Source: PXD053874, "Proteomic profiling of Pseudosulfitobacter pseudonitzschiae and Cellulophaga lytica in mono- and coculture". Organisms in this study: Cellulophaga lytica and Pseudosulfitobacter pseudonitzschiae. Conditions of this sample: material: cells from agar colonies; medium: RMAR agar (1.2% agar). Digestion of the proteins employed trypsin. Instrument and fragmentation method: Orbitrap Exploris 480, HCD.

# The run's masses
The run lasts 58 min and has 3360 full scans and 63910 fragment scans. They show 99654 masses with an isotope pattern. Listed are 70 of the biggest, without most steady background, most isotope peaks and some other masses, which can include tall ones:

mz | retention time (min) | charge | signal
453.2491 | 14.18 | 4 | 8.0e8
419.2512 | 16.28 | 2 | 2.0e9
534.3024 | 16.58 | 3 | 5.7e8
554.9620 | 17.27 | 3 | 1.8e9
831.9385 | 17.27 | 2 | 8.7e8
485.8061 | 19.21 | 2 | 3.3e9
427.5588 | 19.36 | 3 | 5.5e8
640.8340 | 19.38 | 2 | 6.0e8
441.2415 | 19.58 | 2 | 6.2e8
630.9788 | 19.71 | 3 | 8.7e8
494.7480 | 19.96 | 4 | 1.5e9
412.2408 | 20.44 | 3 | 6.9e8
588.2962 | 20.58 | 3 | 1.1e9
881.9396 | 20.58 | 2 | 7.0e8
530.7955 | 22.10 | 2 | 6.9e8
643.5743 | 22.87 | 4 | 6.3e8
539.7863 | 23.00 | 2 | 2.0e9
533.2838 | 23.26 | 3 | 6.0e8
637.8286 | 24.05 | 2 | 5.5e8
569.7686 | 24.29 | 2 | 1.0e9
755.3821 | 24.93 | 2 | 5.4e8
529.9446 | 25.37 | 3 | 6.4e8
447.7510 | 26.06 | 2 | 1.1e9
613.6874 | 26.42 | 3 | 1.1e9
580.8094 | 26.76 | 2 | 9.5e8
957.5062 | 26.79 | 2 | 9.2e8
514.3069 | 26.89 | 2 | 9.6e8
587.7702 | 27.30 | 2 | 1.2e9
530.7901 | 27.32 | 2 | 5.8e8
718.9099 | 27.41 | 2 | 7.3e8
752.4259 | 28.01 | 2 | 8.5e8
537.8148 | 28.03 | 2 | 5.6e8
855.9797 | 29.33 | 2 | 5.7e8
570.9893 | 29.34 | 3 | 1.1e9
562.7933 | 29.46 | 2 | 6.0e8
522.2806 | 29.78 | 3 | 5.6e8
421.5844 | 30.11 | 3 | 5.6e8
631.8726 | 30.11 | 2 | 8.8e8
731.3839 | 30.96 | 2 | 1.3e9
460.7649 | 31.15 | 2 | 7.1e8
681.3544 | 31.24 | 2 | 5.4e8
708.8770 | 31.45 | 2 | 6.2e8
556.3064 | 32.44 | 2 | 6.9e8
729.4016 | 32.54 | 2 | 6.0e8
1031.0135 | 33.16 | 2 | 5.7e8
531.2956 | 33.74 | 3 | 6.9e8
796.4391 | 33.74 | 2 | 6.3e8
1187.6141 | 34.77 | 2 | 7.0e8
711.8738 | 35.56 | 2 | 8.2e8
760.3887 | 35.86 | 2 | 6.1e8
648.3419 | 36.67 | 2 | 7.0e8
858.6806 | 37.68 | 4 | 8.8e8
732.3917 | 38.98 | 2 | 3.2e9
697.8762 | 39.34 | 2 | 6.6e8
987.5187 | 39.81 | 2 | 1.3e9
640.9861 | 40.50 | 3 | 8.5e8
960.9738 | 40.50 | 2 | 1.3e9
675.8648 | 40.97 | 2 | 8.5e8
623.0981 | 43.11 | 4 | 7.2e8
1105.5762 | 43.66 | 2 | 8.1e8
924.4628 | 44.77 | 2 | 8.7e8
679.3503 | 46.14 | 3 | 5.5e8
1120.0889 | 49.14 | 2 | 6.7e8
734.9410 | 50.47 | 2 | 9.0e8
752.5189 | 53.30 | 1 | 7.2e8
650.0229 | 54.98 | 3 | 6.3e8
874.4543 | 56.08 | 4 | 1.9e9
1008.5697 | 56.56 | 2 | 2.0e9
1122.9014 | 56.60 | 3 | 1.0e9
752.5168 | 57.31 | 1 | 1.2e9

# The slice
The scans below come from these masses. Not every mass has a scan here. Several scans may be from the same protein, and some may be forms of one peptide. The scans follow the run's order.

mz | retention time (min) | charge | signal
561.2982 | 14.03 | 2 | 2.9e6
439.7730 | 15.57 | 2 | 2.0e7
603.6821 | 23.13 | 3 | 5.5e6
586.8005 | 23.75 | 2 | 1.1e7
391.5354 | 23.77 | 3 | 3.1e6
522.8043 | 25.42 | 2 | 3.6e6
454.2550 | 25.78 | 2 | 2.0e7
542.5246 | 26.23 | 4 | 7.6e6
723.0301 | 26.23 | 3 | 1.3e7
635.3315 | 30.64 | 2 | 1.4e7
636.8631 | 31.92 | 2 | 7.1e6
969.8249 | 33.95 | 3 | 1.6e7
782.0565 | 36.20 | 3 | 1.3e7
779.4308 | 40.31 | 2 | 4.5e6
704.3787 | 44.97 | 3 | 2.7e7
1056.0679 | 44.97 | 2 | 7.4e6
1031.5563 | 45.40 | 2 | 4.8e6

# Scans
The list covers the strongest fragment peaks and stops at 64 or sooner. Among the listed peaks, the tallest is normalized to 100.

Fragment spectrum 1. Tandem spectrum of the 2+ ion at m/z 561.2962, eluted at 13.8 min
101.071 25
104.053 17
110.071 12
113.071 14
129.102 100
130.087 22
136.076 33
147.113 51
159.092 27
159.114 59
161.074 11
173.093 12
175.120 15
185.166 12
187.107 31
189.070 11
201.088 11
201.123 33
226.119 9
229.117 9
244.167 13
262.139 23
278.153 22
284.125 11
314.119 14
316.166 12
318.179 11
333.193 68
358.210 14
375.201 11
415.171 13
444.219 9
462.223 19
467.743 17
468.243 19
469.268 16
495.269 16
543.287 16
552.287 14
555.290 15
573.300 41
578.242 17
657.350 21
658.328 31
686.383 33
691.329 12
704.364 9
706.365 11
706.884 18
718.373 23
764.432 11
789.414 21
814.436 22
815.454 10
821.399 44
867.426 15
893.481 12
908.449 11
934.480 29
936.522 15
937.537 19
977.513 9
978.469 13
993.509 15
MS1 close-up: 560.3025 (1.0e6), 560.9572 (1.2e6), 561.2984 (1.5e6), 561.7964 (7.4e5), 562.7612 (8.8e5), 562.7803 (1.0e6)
Candidates, best first:
1) SVIYYHNPK via the M+1 peak [90%]
2) DLETKYQPK [5%]
Another sequence also explains some of the peaks.
Annotation under the best match:
101.071 25 none
104.053 17 none
110.071 12 H immonium
113.071 14 none
129.102 100 y1-18
130.087 22 y1-17
136.076 33 Y immonium
147.113 51 y1
159.092 27 none
159.114 59 a2
161.074 11 none
173.093 12 none
175.120 15 none
185.166 12 none
187.107 31 b2
189.070 11 none
201.088 11 none
201.123 33 none
226.119 9 none
229.117 9 none
244.167 13 y2
262.139 23 none
278.153 22 none
284.125 11 none
314.119 14 none
316.166 12 none
318.179 11 none
333.193 68 none
358.210 14 y3
375.201 11 none
415.171 13 int(YHN)
444.219 9 none
462.223 19 none
467.743 17 y7^2+
468.243 19 y7^2+ iso1
469.268 16 none
495.269 16 y4
543.287 16 none
552.287 14 prec-17^2+
555.290 15 none
573.300 41 none
578.242 17 none
657.350 21 none
658.328 31 y5
686.383 33 none
691.329 12 none
704.364 9 none
706.365 11 none
706.884 18 none
718.373 23 none
764.432 11 none
789.414 21 none
814.436 22 none
815.454 10 none
821.399 44 y6
867.426 15 none
893.481 12 none
908.449 11 none
934.480 29 y7
936.522 15 none
937.537 19 none
977.513 9 none
978.469 13 none
993.509 15 none

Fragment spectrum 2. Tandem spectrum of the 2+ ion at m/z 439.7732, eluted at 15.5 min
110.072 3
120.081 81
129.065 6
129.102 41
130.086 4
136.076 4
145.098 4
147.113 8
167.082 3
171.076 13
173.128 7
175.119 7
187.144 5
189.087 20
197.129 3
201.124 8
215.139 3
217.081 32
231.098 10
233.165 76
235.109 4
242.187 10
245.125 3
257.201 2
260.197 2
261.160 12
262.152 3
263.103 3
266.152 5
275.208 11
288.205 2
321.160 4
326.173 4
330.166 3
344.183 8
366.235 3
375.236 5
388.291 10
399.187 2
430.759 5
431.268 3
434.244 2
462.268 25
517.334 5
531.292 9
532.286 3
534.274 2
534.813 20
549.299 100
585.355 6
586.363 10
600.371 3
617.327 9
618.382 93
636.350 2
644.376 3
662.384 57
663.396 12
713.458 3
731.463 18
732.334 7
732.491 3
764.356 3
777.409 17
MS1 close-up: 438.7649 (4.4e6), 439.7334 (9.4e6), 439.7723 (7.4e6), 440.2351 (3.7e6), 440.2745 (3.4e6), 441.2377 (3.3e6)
Candidates, best first:
1) FITELKK [99%]
Annotation:
110.072 3 none
120.081 81 F immonium
129.065 6 none
129.102 41 y1-18
130.086 4 y1-17
136.076 4 none
145.098 4 none
147.113 8 y1
167.082 3 none
171.076 13 none
173.128 7 none
175.119 7 none
187.144 5 none
189.087 20 none
197.129 3 none
201.124 8 none
215.139 3 none
217.081 32 none
231.098 10 none
233.165 76 a2
235.109 4 none
242.187 10 none
245.125 3 none
257.201 2 none
260.197 2 none
261.160 12 b2
262.152 3 none
263.103 3 none
266.152 5 none
275.208 11 y2
288.205 2 none
321.160 4 none
326.173 4 int(ITE-18)
330.166 3 none
344.183 8 int(ITE)
366.235 3 y6^2+
375.236 5 none
388.291 10 y3
399.187 2 none
430.759 5 none
431.268 3 none
434.244 2 none
462.268 25 none
517.334 5 y4
531.292 9 none
532.286 3 none
534.274 2 none
534.813 20 none
549.299 100 none
585.355 6 none
586.363 10 none
600.371 3 y5-18
617.327 9 none
618.382 93 y5
636.350 2 none
644.376 3 none
662.384 57 none
663.396 12 none
713.458 3 y6-18
731.463 18 y6
732.334 7 none
732.491 3 none
764.356 3 none
777.409 17 none
Further peaks fit a co-eluting peptide: TDISSLSR, charge 2, m/z 439.73; its peaks: 175.119 y1; 217.081 b2; 262.152 y2; 330.166 b3; 375.236 y3; 462.268 y4; 549.299 y5; 662.384 y6; 777.409 y7

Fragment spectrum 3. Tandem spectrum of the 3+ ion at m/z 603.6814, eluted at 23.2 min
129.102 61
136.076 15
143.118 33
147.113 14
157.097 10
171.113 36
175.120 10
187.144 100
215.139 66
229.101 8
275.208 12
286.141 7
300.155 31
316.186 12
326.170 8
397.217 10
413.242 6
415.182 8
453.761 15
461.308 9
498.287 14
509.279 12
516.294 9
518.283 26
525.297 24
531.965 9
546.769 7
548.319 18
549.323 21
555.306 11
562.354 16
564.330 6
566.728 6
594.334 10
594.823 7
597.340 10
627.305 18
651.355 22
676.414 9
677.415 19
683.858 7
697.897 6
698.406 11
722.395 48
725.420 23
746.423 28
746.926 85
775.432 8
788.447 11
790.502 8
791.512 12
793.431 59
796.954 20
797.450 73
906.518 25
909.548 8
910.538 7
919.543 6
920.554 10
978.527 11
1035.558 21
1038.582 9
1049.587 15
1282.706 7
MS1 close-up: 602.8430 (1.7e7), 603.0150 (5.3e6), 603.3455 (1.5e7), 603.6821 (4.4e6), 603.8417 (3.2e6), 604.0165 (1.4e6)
Candidates, best first:
1) TLTPLDKEAIYTSVKK via the M+2 peak [99%]
Annotation:
129.102 61 y1-18
136.076 15 Y immonium
143.118 33 none
147.113 14 y1
157.097 10 none
171.113 36 none
175.120 10 none
187.144 100 a2
215.139 66 b2
229.101 8 none
275.208 12 y2
286.141 7 none
300.155 31 none
316.186 12 b3
326.170 8 int(PLD)
397.217 10 none
413.242 6 b4
415.182 8 none
453.761 15 none
461.308 9 y4
498.287 14 none
509.279 12 none
516.294 9 none
518.283 26 none
525.297 24 none
531.965 9 none
546.769 7 none
548.319 18 none
549.323 21 none
555.306 11 none
562.354 16 y5
564.330 6 none
566.728 6 none
594.334 10 none
594.823 7 none
597.340 10 prec-17^3+
627.305 18 none
651.355 22 none
676.414 9 none
677.415 19 none
683.858 7 none
697.897 6 y12^2+
698.406 11 none
722.395 48 none
725.420 23 y6
746.423 28 y13^2+
746.926 85 y13^2+ iso1
775.432 8 none
788.447 11 none
790.502 8 none
791.512 12 none
793.431 59 none
796.954 20 y14^2+
797.450 73 y14^2+ iso1
906.518 25 none
909.548 8 y8
910.538 7 none
919.543 6 none
920.554 10 none
978.527 11 none
1035.558 21 none
1038.582 9 y9
1049.587 15 none
1282.706 7 none

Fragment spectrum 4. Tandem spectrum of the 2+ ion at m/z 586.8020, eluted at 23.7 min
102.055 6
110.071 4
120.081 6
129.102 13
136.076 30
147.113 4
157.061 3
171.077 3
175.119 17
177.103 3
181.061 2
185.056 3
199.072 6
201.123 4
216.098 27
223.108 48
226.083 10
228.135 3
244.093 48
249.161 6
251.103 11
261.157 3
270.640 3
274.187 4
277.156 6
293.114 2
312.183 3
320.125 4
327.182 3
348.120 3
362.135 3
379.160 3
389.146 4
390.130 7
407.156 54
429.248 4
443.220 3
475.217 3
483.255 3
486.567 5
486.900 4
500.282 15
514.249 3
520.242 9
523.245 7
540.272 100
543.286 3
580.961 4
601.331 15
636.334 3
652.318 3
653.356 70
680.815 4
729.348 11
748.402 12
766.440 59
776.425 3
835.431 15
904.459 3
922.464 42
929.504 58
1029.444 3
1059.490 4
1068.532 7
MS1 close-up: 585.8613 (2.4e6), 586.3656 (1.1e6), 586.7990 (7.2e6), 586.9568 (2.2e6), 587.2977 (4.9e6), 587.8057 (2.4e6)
Candidates, best first:
1) NEYILPMHR [99%]
Annotation:
102.055 6 E immonium
110.071 4 H immonium
120.081 6 none
129.102 13 none
136.076 30 Y immonium
147.113 4 none
157.061 3 none
171.077 3 none
175.119 17 y1
177.103 3 none
181.061 2 none
185.056 3 none
199.072 6 none
201.123 4 none
216.098 27 a2
223.108 48 none
226.083 10 b2-18
228.135 3 none
244.093 48 b2
249.161 6 int(YI-28)
251.103 11 none
261.157 3 none
270.640 3 y4^2+
274.187 4 none
277.156 6 int(YI)
293.114 2 int(EY)
312.183 3 none
320.125 4 none
327.182 3 y5^2+
348.120 3 none
362.135 3 none
379.160 3 a3
389.146 4 b3-18
390.130 7 b3-17
407.156 54 b3
429.248 4 none
443.220 3 y3
475.217 3 none
483.255 3 none
486.567 5 none
486.900 4 none
500.282 15 none
514.249 3 none
520.242 9 b4
523.245 7 y4-17
540.272 100 y4
543.286 3 none
580.961 4 none
601.331 15 none
636.334 3 y5-17
652.318 3 none
653.356 70 y5
680.815 4 none
729.348 11 none
748.402 12 none
766.440 59 y6
776.425 3 none
835.431 15 none
904.459 3 none
922.464 42 none
929.504 58 y7
1029.444 3 none
1059.490 4 none
1068.532 7 none

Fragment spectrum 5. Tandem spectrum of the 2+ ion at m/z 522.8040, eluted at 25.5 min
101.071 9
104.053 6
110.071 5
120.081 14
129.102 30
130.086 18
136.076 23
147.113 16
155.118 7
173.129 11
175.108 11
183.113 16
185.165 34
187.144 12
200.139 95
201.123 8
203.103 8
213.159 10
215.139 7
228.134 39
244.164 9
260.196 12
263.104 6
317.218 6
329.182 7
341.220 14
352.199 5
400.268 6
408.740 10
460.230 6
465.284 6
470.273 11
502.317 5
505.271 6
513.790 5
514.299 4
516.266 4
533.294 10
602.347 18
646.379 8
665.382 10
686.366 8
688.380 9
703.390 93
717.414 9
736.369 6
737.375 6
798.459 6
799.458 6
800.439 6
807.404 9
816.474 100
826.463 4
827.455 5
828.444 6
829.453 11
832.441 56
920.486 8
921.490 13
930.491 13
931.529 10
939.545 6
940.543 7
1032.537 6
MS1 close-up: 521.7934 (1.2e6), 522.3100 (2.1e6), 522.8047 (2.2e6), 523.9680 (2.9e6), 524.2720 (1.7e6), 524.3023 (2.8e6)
Candidates, best first:
1) LVDAISEGLK [99%]
Annotation:
101.071 9 none
104.053 6 none
110.071 5 none
120.081 14 none
129.102 30 y1-18
130.086 18 y1-17
136.076 23 none
147.113 16 y1
155.118 7 none
173.129 11 none
175.108 11 none
183.113 16 none
185.165 34 a2
187.144 12 none
200.139 95 none
201.123 8 none
203.103 8 none
213.159 10 b2
215.139 7 none
228.134 39 none
244.164 9 none
260.196 12 y2
263.104 6 none
317.218 6 y3
329.182 7 none
341.220 14 none
352.199 5 none
400.268 6 none
408.740 10 none
460.230 6 none
465.284 6 none
470.273 11 none
502.317 5 none
505.271 6 none
513.790 5 prec-18^2+
514.299 4 none
516.266 4 y5-17
533.294 10 y5
602.347 18 none
646.379 8 y6
665.382 10 none
686.366 8 none
688.380 9 none
703.390 93 none
717.414 9 y7
736.369 6 none
737.375 6 none
798.459 6 none
799.458 6 none
800.439 6 none
807.404 9 none
816.474 100 none
826.463 4 none
827.455 5 none
828.444 6 none
829.453 11 none
832.441 56 y8
920.486 8 none
921.490 13 none
930.491 13 none
931.529 10 none
939.545 6 none
940.543 7 none
1032.537 6 none

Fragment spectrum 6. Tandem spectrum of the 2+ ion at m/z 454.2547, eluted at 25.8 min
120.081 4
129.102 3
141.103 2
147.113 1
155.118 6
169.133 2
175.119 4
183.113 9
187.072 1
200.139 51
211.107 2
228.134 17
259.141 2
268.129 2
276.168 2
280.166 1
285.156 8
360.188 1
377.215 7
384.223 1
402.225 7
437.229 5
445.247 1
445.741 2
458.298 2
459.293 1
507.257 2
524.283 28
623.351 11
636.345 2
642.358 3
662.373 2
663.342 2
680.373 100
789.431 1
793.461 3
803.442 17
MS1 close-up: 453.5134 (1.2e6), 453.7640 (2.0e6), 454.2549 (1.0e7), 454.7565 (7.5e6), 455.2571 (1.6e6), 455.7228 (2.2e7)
Candidates, best first:
1) NLGVFTTR [99%]
Annotation:
120.081 4 F immonium
129.102 3 none
141.103 2 none
147.113 1 none
155.118 6 none
169.133 2 none
175.119 4 y1
183.113 9 none
187.072 1 none
200.139 51 a2
211.107 2 b2-17
228.134 17 b2
259.141 2 y2-17
268.129 2 b3-17
276.168 2 y2
280.166 1 none
285.156 8 b3
360.188 1 y3-17
377.215 7 y3
384.223 1 b4
402.225 7 none
437.229 5 none
445.247 1 prec-18^2+
445.741 2 prec-17^2+
458.298 2 none
459.293 1 none
507.257 2 y4-17
524.283 28 y4
623.351 11 y5
636.345 2 none
642.358 3 none
662.373 2 none
663.342 2 y6-17
680.373 100 y6
789.431 1 none
793.461 3 y7
803.442 17 none

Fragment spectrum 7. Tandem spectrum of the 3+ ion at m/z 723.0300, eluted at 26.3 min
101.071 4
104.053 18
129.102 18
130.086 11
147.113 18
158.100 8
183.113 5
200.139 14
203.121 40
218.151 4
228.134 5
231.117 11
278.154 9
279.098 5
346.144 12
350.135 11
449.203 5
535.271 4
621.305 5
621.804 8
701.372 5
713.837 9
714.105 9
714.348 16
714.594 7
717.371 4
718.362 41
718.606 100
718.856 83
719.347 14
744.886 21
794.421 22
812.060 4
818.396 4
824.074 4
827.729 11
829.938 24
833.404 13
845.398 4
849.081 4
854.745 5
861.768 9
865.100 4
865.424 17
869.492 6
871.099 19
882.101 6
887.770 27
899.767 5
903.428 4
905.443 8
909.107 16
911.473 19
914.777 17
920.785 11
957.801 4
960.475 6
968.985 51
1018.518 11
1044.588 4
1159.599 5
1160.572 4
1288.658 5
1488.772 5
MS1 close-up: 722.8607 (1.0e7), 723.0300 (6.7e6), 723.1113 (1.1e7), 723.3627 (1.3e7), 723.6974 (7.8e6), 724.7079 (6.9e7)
Candidates, best first:
1) MVDYAVSIEDAEERNKVAK [99%]
Annotation:
101.071 4 none
104.053 18 M immonium
129.102 18 y1-18
130.086 11 y1-17
147.113 18 y1
158.100 8 none
183.113 5 none
200.139 14 y2-18
203.121 40 a2
218.151 4 y2
228.134 5 none
231.117 11 b2
278.154 9 none
279.098 5 none
346.144 12 b3
350.135 11 int(DYA)
449.203 5 int(VDYA)
535.271 4 none
621.305 5 none
621.804 8 none
701.372 5 y12^2+
713.837 9 none
714.105 9 none
714.348 16 none
714.594 7 none
717.371 4 none
718.362 41 none
718.606 100 none
718.856 83 none
719.347 14 none
744.886 21 y13^2+
794.421 22 y14^2+
812.060 4 none
818.396 4 none
824.074 4 none
827.729 11 none
829.938 24 y15^2+
833.404 13 none
845.398 4 none
849.081 4 none
854.745 5 none
861.768 9 none
865.100 4 none
865.424 17 none
869.492 6 none
871.099 19 none
882.101 6 none
887.770 27 none
899.767 5 none
903.428 4 none
905.443 8 none
909.107 16 none
911.473 19 y16^2+
914.777 17 none
920.785 11 none
957.801 4 none
960.475 6 y17-17^2+
968.985 51 y17^2+
1018.518 11 y18^2+
1044.588 4 y9
1159.599 5 y10
1160.572 4 none
1288.658 5 y11
1488.772 5 y13

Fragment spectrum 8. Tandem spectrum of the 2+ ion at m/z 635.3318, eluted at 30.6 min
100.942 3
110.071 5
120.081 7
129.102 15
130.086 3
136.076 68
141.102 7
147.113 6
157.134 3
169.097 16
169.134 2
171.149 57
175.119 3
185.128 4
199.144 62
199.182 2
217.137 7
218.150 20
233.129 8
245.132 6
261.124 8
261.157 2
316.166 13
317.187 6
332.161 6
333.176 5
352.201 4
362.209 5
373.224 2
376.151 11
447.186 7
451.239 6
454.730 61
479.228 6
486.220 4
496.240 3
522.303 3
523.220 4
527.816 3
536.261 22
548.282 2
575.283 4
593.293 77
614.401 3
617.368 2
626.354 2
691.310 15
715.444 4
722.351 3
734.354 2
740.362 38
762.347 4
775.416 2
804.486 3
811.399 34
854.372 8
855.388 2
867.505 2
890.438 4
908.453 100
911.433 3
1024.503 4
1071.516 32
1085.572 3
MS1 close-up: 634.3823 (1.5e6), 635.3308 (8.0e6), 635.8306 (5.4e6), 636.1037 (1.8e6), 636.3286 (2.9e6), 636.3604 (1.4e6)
Candidates, best first:
1) VVYPAFPYDAK [99%]
Annotation:
100.942 3 none
110.071 5 none
120.081 7 F immonium
129.102 15 y1-18
130.086 3 y1-17
136.076 68 Y immonium
141.102 7 int(PA-28)
147.113 6 y1
157.134 3 none
169.097 16 int(PA)
169.134 2 none
171.149 57 a2
175.119 3 none
185.128 4 none
199.144 62 b2
199.182 2 none
217.137 7 none
218.150 20 y2
233.129 8 int(YP-28)
245.132 6 none
261.124 8 int(YP)
261.157 2 none
316.166 13 int(PAF)
317.187 6 none
332.161 6 int(YPA)
333.176 5 y3
352.201 4 none
362.209 5 b3
373.224 2 none
376.151 11 int(PYD)
447.186 7 int(PYDA)
451.239 6 none
454.730 61 y8^2+
479.228 6 int(YPAF)
486.220 4 none
496.240 3 y4
522.303 3 none
523.220 4 int(FPYD)
527.816 3 none
536.261 22 y9^2+
548.282 2 none
575.283 4 y5-18
593.293 77 y5
614.401 3 none
617.368 2 none
626.354 2 none
691.310 15 int(PAFPYD)
715.444 4 none
722.351 3 y6-18
734.354 2 none
740.362 38 y6
762.347 4 none
775.416 2 none
804.486 3 none
811.399 34 y7
854.372 8 none
855.388 2 none
867.505 2 none
890.438 4 y8-18
908.453 100 y8
911.433 3 none
1024.503 4 none
1071.516 32 y9
1085.572 3 none

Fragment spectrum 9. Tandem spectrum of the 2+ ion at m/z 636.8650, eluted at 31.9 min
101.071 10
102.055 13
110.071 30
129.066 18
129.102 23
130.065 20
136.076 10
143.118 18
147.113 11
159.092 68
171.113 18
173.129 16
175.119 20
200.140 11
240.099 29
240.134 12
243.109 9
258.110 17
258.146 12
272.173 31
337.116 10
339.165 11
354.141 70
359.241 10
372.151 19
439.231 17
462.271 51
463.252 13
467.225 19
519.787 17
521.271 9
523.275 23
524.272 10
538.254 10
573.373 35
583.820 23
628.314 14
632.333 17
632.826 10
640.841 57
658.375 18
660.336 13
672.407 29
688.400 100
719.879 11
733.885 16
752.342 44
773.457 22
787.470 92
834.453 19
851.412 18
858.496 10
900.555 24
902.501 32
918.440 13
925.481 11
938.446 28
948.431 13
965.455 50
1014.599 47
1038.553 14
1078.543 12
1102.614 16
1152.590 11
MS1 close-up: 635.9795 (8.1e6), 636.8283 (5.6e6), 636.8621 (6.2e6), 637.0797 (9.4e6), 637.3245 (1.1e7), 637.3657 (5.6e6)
Candidates, best first:
1) VASIETPIPFAK [90%]
Annotation:
101.071 10 none
102.055 13 E immonium
110.071 30 none
129.066 18 none
129.102 23 y1-18
130.065 20 none
136.076 10 none
143.118 18 a2
147.113 11 y1
159.092 68 none
171.113 18 b2
173.129 16 none
175.119 20 none
200.140 11 y2-18
240.099 29 none
240.134 12 b3-18
243.109 9 none
258.110 17 none
258.146 12 b3
272.173 31 none
337.116 10 none
339.165 11 none
354.141 70 none
359.241 10 none
372.151 19 none
439.231 17 none
462.271 51 y4
463.252 13 none
467.225 19 none
519.787 17 none
521.271 9 none
523.275 23 none
524.272 10 none
538.254 10 none
573.373 35 none
583.820 23 none
628.314 14 none
632.333 17 none
632.826 10 none
640.841 57 none
658.375 18 none
660.336 13 none
672.407 29 y6
688.400 100 none
719.879 11 none
733.885 16 none
752.342 44 none
773.457 22 y7
787.470 92 none
834.453 19 none
851.412 18 none
858.496 10 none
900.555 24 none
902.501 32 y8
918.440 13 none
925.481 11 none
938.446 28 none
948.431 13 none
965.455 50 none
1014.599 47 none
1038.553 14 none
1078.543 12 none
1102.614 16 y10
1152.590 11 none

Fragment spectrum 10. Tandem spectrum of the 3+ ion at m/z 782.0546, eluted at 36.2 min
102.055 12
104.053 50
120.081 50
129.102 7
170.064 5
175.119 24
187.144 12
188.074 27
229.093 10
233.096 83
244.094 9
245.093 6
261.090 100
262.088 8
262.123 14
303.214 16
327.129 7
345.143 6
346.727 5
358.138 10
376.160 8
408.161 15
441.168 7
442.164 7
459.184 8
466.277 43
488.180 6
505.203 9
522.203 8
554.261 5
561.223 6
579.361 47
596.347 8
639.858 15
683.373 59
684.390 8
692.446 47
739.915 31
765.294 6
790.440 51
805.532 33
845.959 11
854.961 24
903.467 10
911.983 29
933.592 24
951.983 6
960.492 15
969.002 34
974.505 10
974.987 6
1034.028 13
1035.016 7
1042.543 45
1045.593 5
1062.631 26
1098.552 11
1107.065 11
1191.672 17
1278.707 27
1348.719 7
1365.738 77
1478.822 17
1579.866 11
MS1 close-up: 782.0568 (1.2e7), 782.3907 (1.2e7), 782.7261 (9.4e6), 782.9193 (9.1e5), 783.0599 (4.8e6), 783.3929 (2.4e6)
Candidates, best first:
1) MEFNNETISSEEQLLLYKR [99%]
Annotation:
102.055 12 E immonium
104.053 50 M immonium
120.081 50 F immonium
129.102 7 none
170.064 5 none
175.119 24 y1
187.144 12 none
188.074 27 none
229.093 10 int(NN)
233.096 83 a2
244.094 9 int(NE)
245.093 6 none
261.090 100 b2
262.088 8 none
262.123 14 none
303.214 16 y2
327.129 7 int(NET-18)
345.143 6 int(NET)
346.727 5 y5^2+
358.138 10 int(NNE)
376.160 8 int(FNN)
408.161 15 b3
441.168 7 none
442.164 7 none
459.184 8 int(NNET)
466.277 43 y3
488.180 6 none
505.203 9 int(EFNN)
522.203 8 b4
554.261 5 none
561.223 6 none
579.361 47 y4
596.347 8 y9^2+
639.858 15 y10^2+
683.373 59 y11^2+
684.390 8 none
692.446 47 y5
739.915 31 y12^2+
765.294 6 b6
790.440 51 y13^2+
805.532 33 y6
845.959 11 y14-18^2+
854.961 24 y14^2+
903.467 10 y15-17^2+
911.983 29 y15^2+
933.592 24 y7
951.983 6 none
960.492 15 y16-17^2+
969.002 34 y16^2+
974.505 10 none
974.987 6 none
1034.028 13 y17-17^2+
1035.016 7 none
1042.543 45 y17^2+
1045.593 5 none
1062.631 26 y8
1098.552 11 y18-17^2+
1107.065 11 y18^2+
1191.672 17 y9
1278.707 27 y10
1348.719 7 y11-17
1365.738 77 y11
1478.822 17 y12
1579.866 11 y13

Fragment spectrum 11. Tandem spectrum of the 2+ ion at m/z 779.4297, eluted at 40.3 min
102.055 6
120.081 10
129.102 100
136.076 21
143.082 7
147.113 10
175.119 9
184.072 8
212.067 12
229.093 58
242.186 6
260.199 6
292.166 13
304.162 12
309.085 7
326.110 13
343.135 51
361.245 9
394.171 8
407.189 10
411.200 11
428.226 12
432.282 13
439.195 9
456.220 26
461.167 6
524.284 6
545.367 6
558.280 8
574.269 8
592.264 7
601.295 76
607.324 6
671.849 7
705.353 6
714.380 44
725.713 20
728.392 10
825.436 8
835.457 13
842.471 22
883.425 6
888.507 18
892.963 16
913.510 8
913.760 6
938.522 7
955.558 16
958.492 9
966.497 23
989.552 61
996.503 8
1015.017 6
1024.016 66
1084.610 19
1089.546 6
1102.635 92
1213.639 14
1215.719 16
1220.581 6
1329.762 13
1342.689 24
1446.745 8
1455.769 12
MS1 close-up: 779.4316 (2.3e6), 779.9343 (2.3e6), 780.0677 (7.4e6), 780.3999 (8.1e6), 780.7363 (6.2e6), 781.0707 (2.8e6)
Candidates, best first:
1) NNNILTDDLIATIK [99%]
Annotation:
102.055 6 none
120.081 10 none
129.102 100 y1-18
136.076 21 none
143.082 7 none
147.113 10 y1
175.119 9 none
184.072 8 none
212.067 12 b2-17
229.093 58 b2
242.186 6 y2-18
260.199 6 y2
292.166 13 none
304.162 12 none
309.085 7 none
326.110 13 b3-17
343.135 51 b3
361.245 9 y3
394.171 8 none
407.189 10 none
411.200 11 none
428.226 12 a4
432.282 13 y4
439.195 9 b4-17
456.220 26 b4
461.167 6 none
524.284 6 none
545.367 6 y5
558.280 8 none
574.269 8 none
592.264 7 none
601.295 76 none
607.324 6 none
671.849 7 none
705.353 6 none
714.380 44 none
725.713 20 none
728.392 10 none
825.436 8 none
835.457 13 none
842.471 22 none
883.425 6 none
888.507 18 y8
892.963 16 none
913.510 8 none
913.760 6 none
938.522 7 none
955.558 16 none
958.492 9 none
966.497 23 none
989.552 61 y9
996.503 8 none
1015.017 6 none
1024.016 66 none
1084.610 19 none
1089.546 6 none
1102.635 92 y10
1213.639 14 none
1215.719 16 y11
1220.581 6 none
1329.762 13 y12
1342.689 24 none
1446.745 8 none
1455.769 12 none

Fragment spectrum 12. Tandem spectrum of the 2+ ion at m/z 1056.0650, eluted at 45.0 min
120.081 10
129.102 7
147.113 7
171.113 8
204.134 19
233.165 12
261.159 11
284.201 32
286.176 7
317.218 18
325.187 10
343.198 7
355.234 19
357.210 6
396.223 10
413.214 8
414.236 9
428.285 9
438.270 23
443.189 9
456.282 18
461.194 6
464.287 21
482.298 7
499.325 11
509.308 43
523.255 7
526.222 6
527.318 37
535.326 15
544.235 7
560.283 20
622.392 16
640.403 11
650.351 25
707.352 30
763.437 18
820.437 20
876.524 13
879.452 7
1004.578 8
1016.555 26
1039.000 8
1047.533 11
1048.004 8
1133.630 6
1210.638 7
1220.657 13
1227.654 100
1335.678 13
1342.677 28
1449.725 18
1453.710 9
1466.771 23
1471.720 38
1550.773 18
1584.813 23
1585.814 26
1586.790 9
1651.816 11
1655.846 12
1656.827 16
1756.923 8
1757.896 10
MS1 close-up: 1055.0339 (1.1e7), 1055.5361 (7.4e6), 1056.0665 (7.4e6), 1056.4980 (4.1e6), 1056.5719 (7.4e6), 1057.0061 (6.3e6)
Candidates, best first:
1) GLLATAIEDPNPVLFFEHK [99%]
Annotation:
120.081 10 F immonium
129.102 7 y1-18
147.113 7 y1
171.113 8 b2
204.134 19 none
233.165 12 int(LF-28)
261.159 11 int(LF)
284.201 32 b3
286.176 7 int(LAT)
317.218 18 none
325.187 10 none
343.198 7 none
355.234 19 b4
357.210 6 none
396.223 10 none
413.214 8 y3
414.236 9 none
428.285 9 a5
438.270 23 b5-18
443.189 9 none
456.282 18 b5
461.194 6 none
464.287 21 none
482.298 7 none
499.325 11 a6
509.308 43 b6-18
523.255 7 none
526.222 6 none
527.318 37 b6
535.326 15 none
544.235 7 none
560.283 20 y4
622.392 16 b7-18
640.403 11 b7
650.351 25 none
707.352 30 y5
763.437 18 none
820.437 20 y6
876.524 13 none
879.452 7 none
1004.578 8 none
1016.555 26 y8
1039.000 8 none
1047.533 11 none
1048.004 8 none
1133.630 6 none
1210.638 7 y10-17
1220.657 13 none
1227.654 100 y10
1335.678 13 none
1342.677 28 y11
1449.725 18 none
1453.710 9 y12-18
1466.771 23 none
1471.720 38 y12
1550.773 18 none
1584.813 23 y13
1585.814 26 y13 iso1
1586.790 9 none
1651.816 11 none
1655.846 12 y14
1656.827 16 none
1756.923 8 none
1757.896 10 none

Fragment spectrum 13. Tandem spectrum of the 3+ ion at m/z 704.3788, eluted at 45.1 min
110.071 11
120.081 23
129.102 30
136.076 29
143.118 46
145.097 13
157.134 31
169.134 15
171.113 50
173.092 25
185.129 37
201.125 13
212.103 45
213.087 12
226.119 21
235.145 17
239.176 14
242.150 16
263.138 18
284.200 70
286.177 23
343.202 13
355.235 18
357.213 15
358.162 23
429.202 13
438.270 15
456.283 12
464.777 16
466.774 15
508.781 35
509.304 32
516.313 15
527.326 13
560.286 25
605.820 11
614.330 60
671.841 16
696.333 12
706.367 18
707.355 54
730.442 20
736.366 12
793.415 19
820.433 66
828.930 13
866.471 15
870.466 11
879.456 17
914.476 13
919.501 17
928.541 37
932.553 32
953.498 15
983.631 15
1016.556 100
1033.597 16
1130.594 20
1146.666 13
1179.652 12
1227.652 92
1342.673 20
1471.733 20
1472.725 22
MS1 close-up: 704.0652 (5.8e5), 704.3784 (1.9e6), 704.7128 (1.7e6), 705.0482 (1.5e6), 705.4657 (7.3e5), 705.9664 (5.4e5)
The same neutral mass as scan 12, at another charge and at about the same time. Recurring here: that scan's b6, y4, y5, y6, y8, y10, y11 and y12.
Candidates, best first:
1) GLLATAIEDPNPVLFFEHK [99%]
Annotation:
110.071 11 H immonium
120.081 23 F immonium
129.102 30 y1-18
136.076 29 none
143.118 46 a2
145.097 13 int(AT-28)
157.134 31 int(LA-28)
169.134 15 none
171.113 50 b2
173.092 25 int(AT)
185.129 37 int(LA)
201.125 13 none
212.103 45 int(PN)
213.087 12 int(DP)
226.119 21 none
235.145 17 none
239.176 14 none
242.150 16 none
263.138 18 none
284.200 70 b3
286.177 23 int(LAT)
343.202 13 none
355.235 18 b4
357.213 15 int(LATA)
358.162 23 int(IED)
429.202 13 int(AIED)
438.270 15 b5-18
456.283 12 b5
464.777 16 none
466.774 15 none
508.781 35 y8^2+
509.304 32 b6-18
516.313 15 none
527.326 13 b6
560.286 25 y4
605.820 11 y10-17^2+
614.330 60 y10^2+
671.841 16 y11^2+
696.333 12 none
706.367 18 none
707.355 54 y5
730.442 20 none
736.366 12 y12^2+
793.415 19 none
820.433 66 y6
828.930 13 none
866.471 15 b9-18
870.466 11 none
879.456 17 none
914.476 13 y16^2+
919.501 17 y7
928.541 37 none
932.553 32 none
953.498 15 none
983.631 15 none
1016.556 100 y8
1033.597 16 none
1130.594 20 y9
1146.666 13 none
1179.652 12 none
1227.652 92 y10
1342.673 20 y11
1471.733 20 y12
1472.725 22 y12 iso1

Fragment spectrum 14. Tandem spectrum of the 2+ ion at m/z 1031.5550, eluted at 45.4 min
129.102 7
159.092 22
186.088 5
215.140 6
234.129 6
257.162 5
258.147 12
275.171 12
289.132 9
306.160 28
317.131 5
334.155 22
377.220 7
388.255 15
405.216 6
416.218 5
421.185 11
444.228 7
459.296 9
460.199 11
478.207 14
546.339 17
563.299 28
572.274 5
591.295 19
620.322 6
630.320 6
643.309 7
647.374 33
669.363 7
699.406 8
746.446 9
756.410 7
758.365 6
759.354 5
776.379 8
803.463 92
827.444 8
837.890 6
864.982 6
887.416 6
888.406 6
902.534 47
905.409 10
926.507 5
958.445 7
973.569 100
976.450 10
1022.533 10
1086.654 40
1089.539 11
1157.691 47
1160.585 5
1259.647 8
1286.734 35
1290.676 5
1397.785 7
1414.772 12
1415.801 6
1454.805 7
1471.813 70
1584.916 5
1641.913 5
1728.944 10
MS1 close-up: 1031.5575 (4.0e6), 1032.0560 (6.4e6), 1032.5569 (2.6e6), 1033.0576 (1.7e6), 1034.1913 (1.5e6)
Candidates, best first:
1) WFSGIGQEAIAVGVTSALQK [99%]
Annotation:
129.102 7 y1-18
159.092 22 W immonium
186.088 5 int(GQ)
215.140 6 none
234.129 6 none
257.162 5 y2-18
258.147 12 y2-17
275.171 12 y2
289.132 9 none
306.160 28 a2
317.131 5 none
334.155 22 b2
377.220 7 none
388.255 15 y3
405.216 6 int(FSGI)
416.218 5 none
421.185 11 b3
444.228 7 none
459.296 9 y4
460.199 11 b4-18
478.207 14 b4
546.339 17 none
563.299 28 a5
572.274 5 none
591.295 19 b5
620.322 6 none
630.320 6 none
643.309 7 none
647.374 33 y6
669.363 7 none
699.406 8 none
746.446 9 y7
756.410 7 none
758.365 6 b7-18
759.354 5 b7-17
776.379 8 b7
803.463 92 y8
827.444 8 none
837.890 6 none
864.982 6 y18^2+
887.416 6 b8-18
888.406 6 none
902.534 47 y9
905.409 10 b8
926.507 5 none
958.445 7 b9-18
973.569 100 y10
976.450 10 b9
1022.533 10 prec-18^2+
1086.654 40 y11
1089.539 11 b10
1157.691 47 y12
1160.585 5 b11
1259.647 8 b12
1286.734 35 y13
1290.676 5 none
1397.785 7 y14-17
1414.772 12 y14
1415.801 6 none
1454.805 7 y15-17
1471.813 70 y15
1584.916 5 y16
1641.913 5 y17
1728.944 10 y18

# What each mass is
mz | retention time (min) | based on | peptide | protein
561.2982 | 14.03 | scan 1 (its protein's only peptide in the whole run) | SVIYYHNPK via the M+1 peak | msrA (rests on one peptide)
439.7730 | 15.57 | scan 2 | FITELKK | Pyruvate dehydrogenase (Acetyl-transferring) (F0RC75)
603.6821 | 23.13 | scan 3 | TLTPLDKEAIYTSVKK via the M+2 peak | Pyruvate dehydrogenase (Acetyl-transferring) (F0RC75)
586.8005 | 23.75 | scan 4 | NEYILPMHR | Pyruvate dehydrogenase (Acetyl-transferring) (F0RC75)
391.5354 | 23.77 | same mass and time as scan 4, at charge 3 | NEYILPMHR | Pyruvate dehydrogenase (Acetyl-transferring) (F0RC75)
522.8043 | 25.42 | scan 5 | LVDAISEGLK | Pyruvate dehydrogenase (Acetyl-transferring) (F0RC75)
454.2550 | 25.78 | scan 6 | NLGVFTTR | Pyruvate dehydrogenase (Acetyl-transferring) (F0RC75)
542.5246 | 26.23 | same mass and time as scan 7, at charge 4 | MVDYAVSIEDAEERNKVAK | Methionyl-tRNA formyltransferase (F0REH7)
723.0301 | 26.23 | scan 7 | MVDYAVSIEDAEERNKVAK | Methionyl-tRNA formyltransferase (F0REH7)
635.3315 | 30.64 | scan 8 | VVYPAFPYDAK | Pyruvate dehydrogenase (Acetyl-transferring) (F0RC75)
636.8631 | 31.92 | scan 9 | VASIETPIPFAK | Pyruvate dehydrogenase (Acetyl-transferring) (F0RC75)
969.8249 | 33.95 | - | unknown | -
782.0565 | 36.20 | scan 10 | MEFNNETISSEEQLLLYKR | Pyruvate dehydrogenase (Acetyl-transferring) (F0RC75)
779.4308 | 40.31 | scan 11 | NNNILTDDLIATIK | Pyruvate dehydrogenase (Acetyl-transferring) (F0RC75)
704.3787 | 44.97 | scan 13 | GLLATAIEDPNPVLFFEHK | Pyruvate dehydrogenase (Acetyl-transferring) (F0RC75)
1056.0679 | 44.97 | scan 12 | GLLATAIEDPNPVLFFEHK | Pyruvate dehydrogenase (Acetyl-transferring) (F0RC75)
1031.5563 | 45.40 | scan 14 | WFSGIGQEAIAVGVTSALQK | Pyruvate dehydrogenase (Acetyl-transferring) (F0RC75)

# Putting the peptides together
- Scans 2, 3, 4, 5, 6, 8, 9, 10, 11, 12, 13 and 14: 11 peptides of Pyruvate dehydrogenase (Acetyl-transferring) (Celly_2922, F0RC75). These scans cover residues 1-19, 42-78, 279-292, 343-352, 480-509, 571-586, 625-636 and 648-654 of its 658 residues.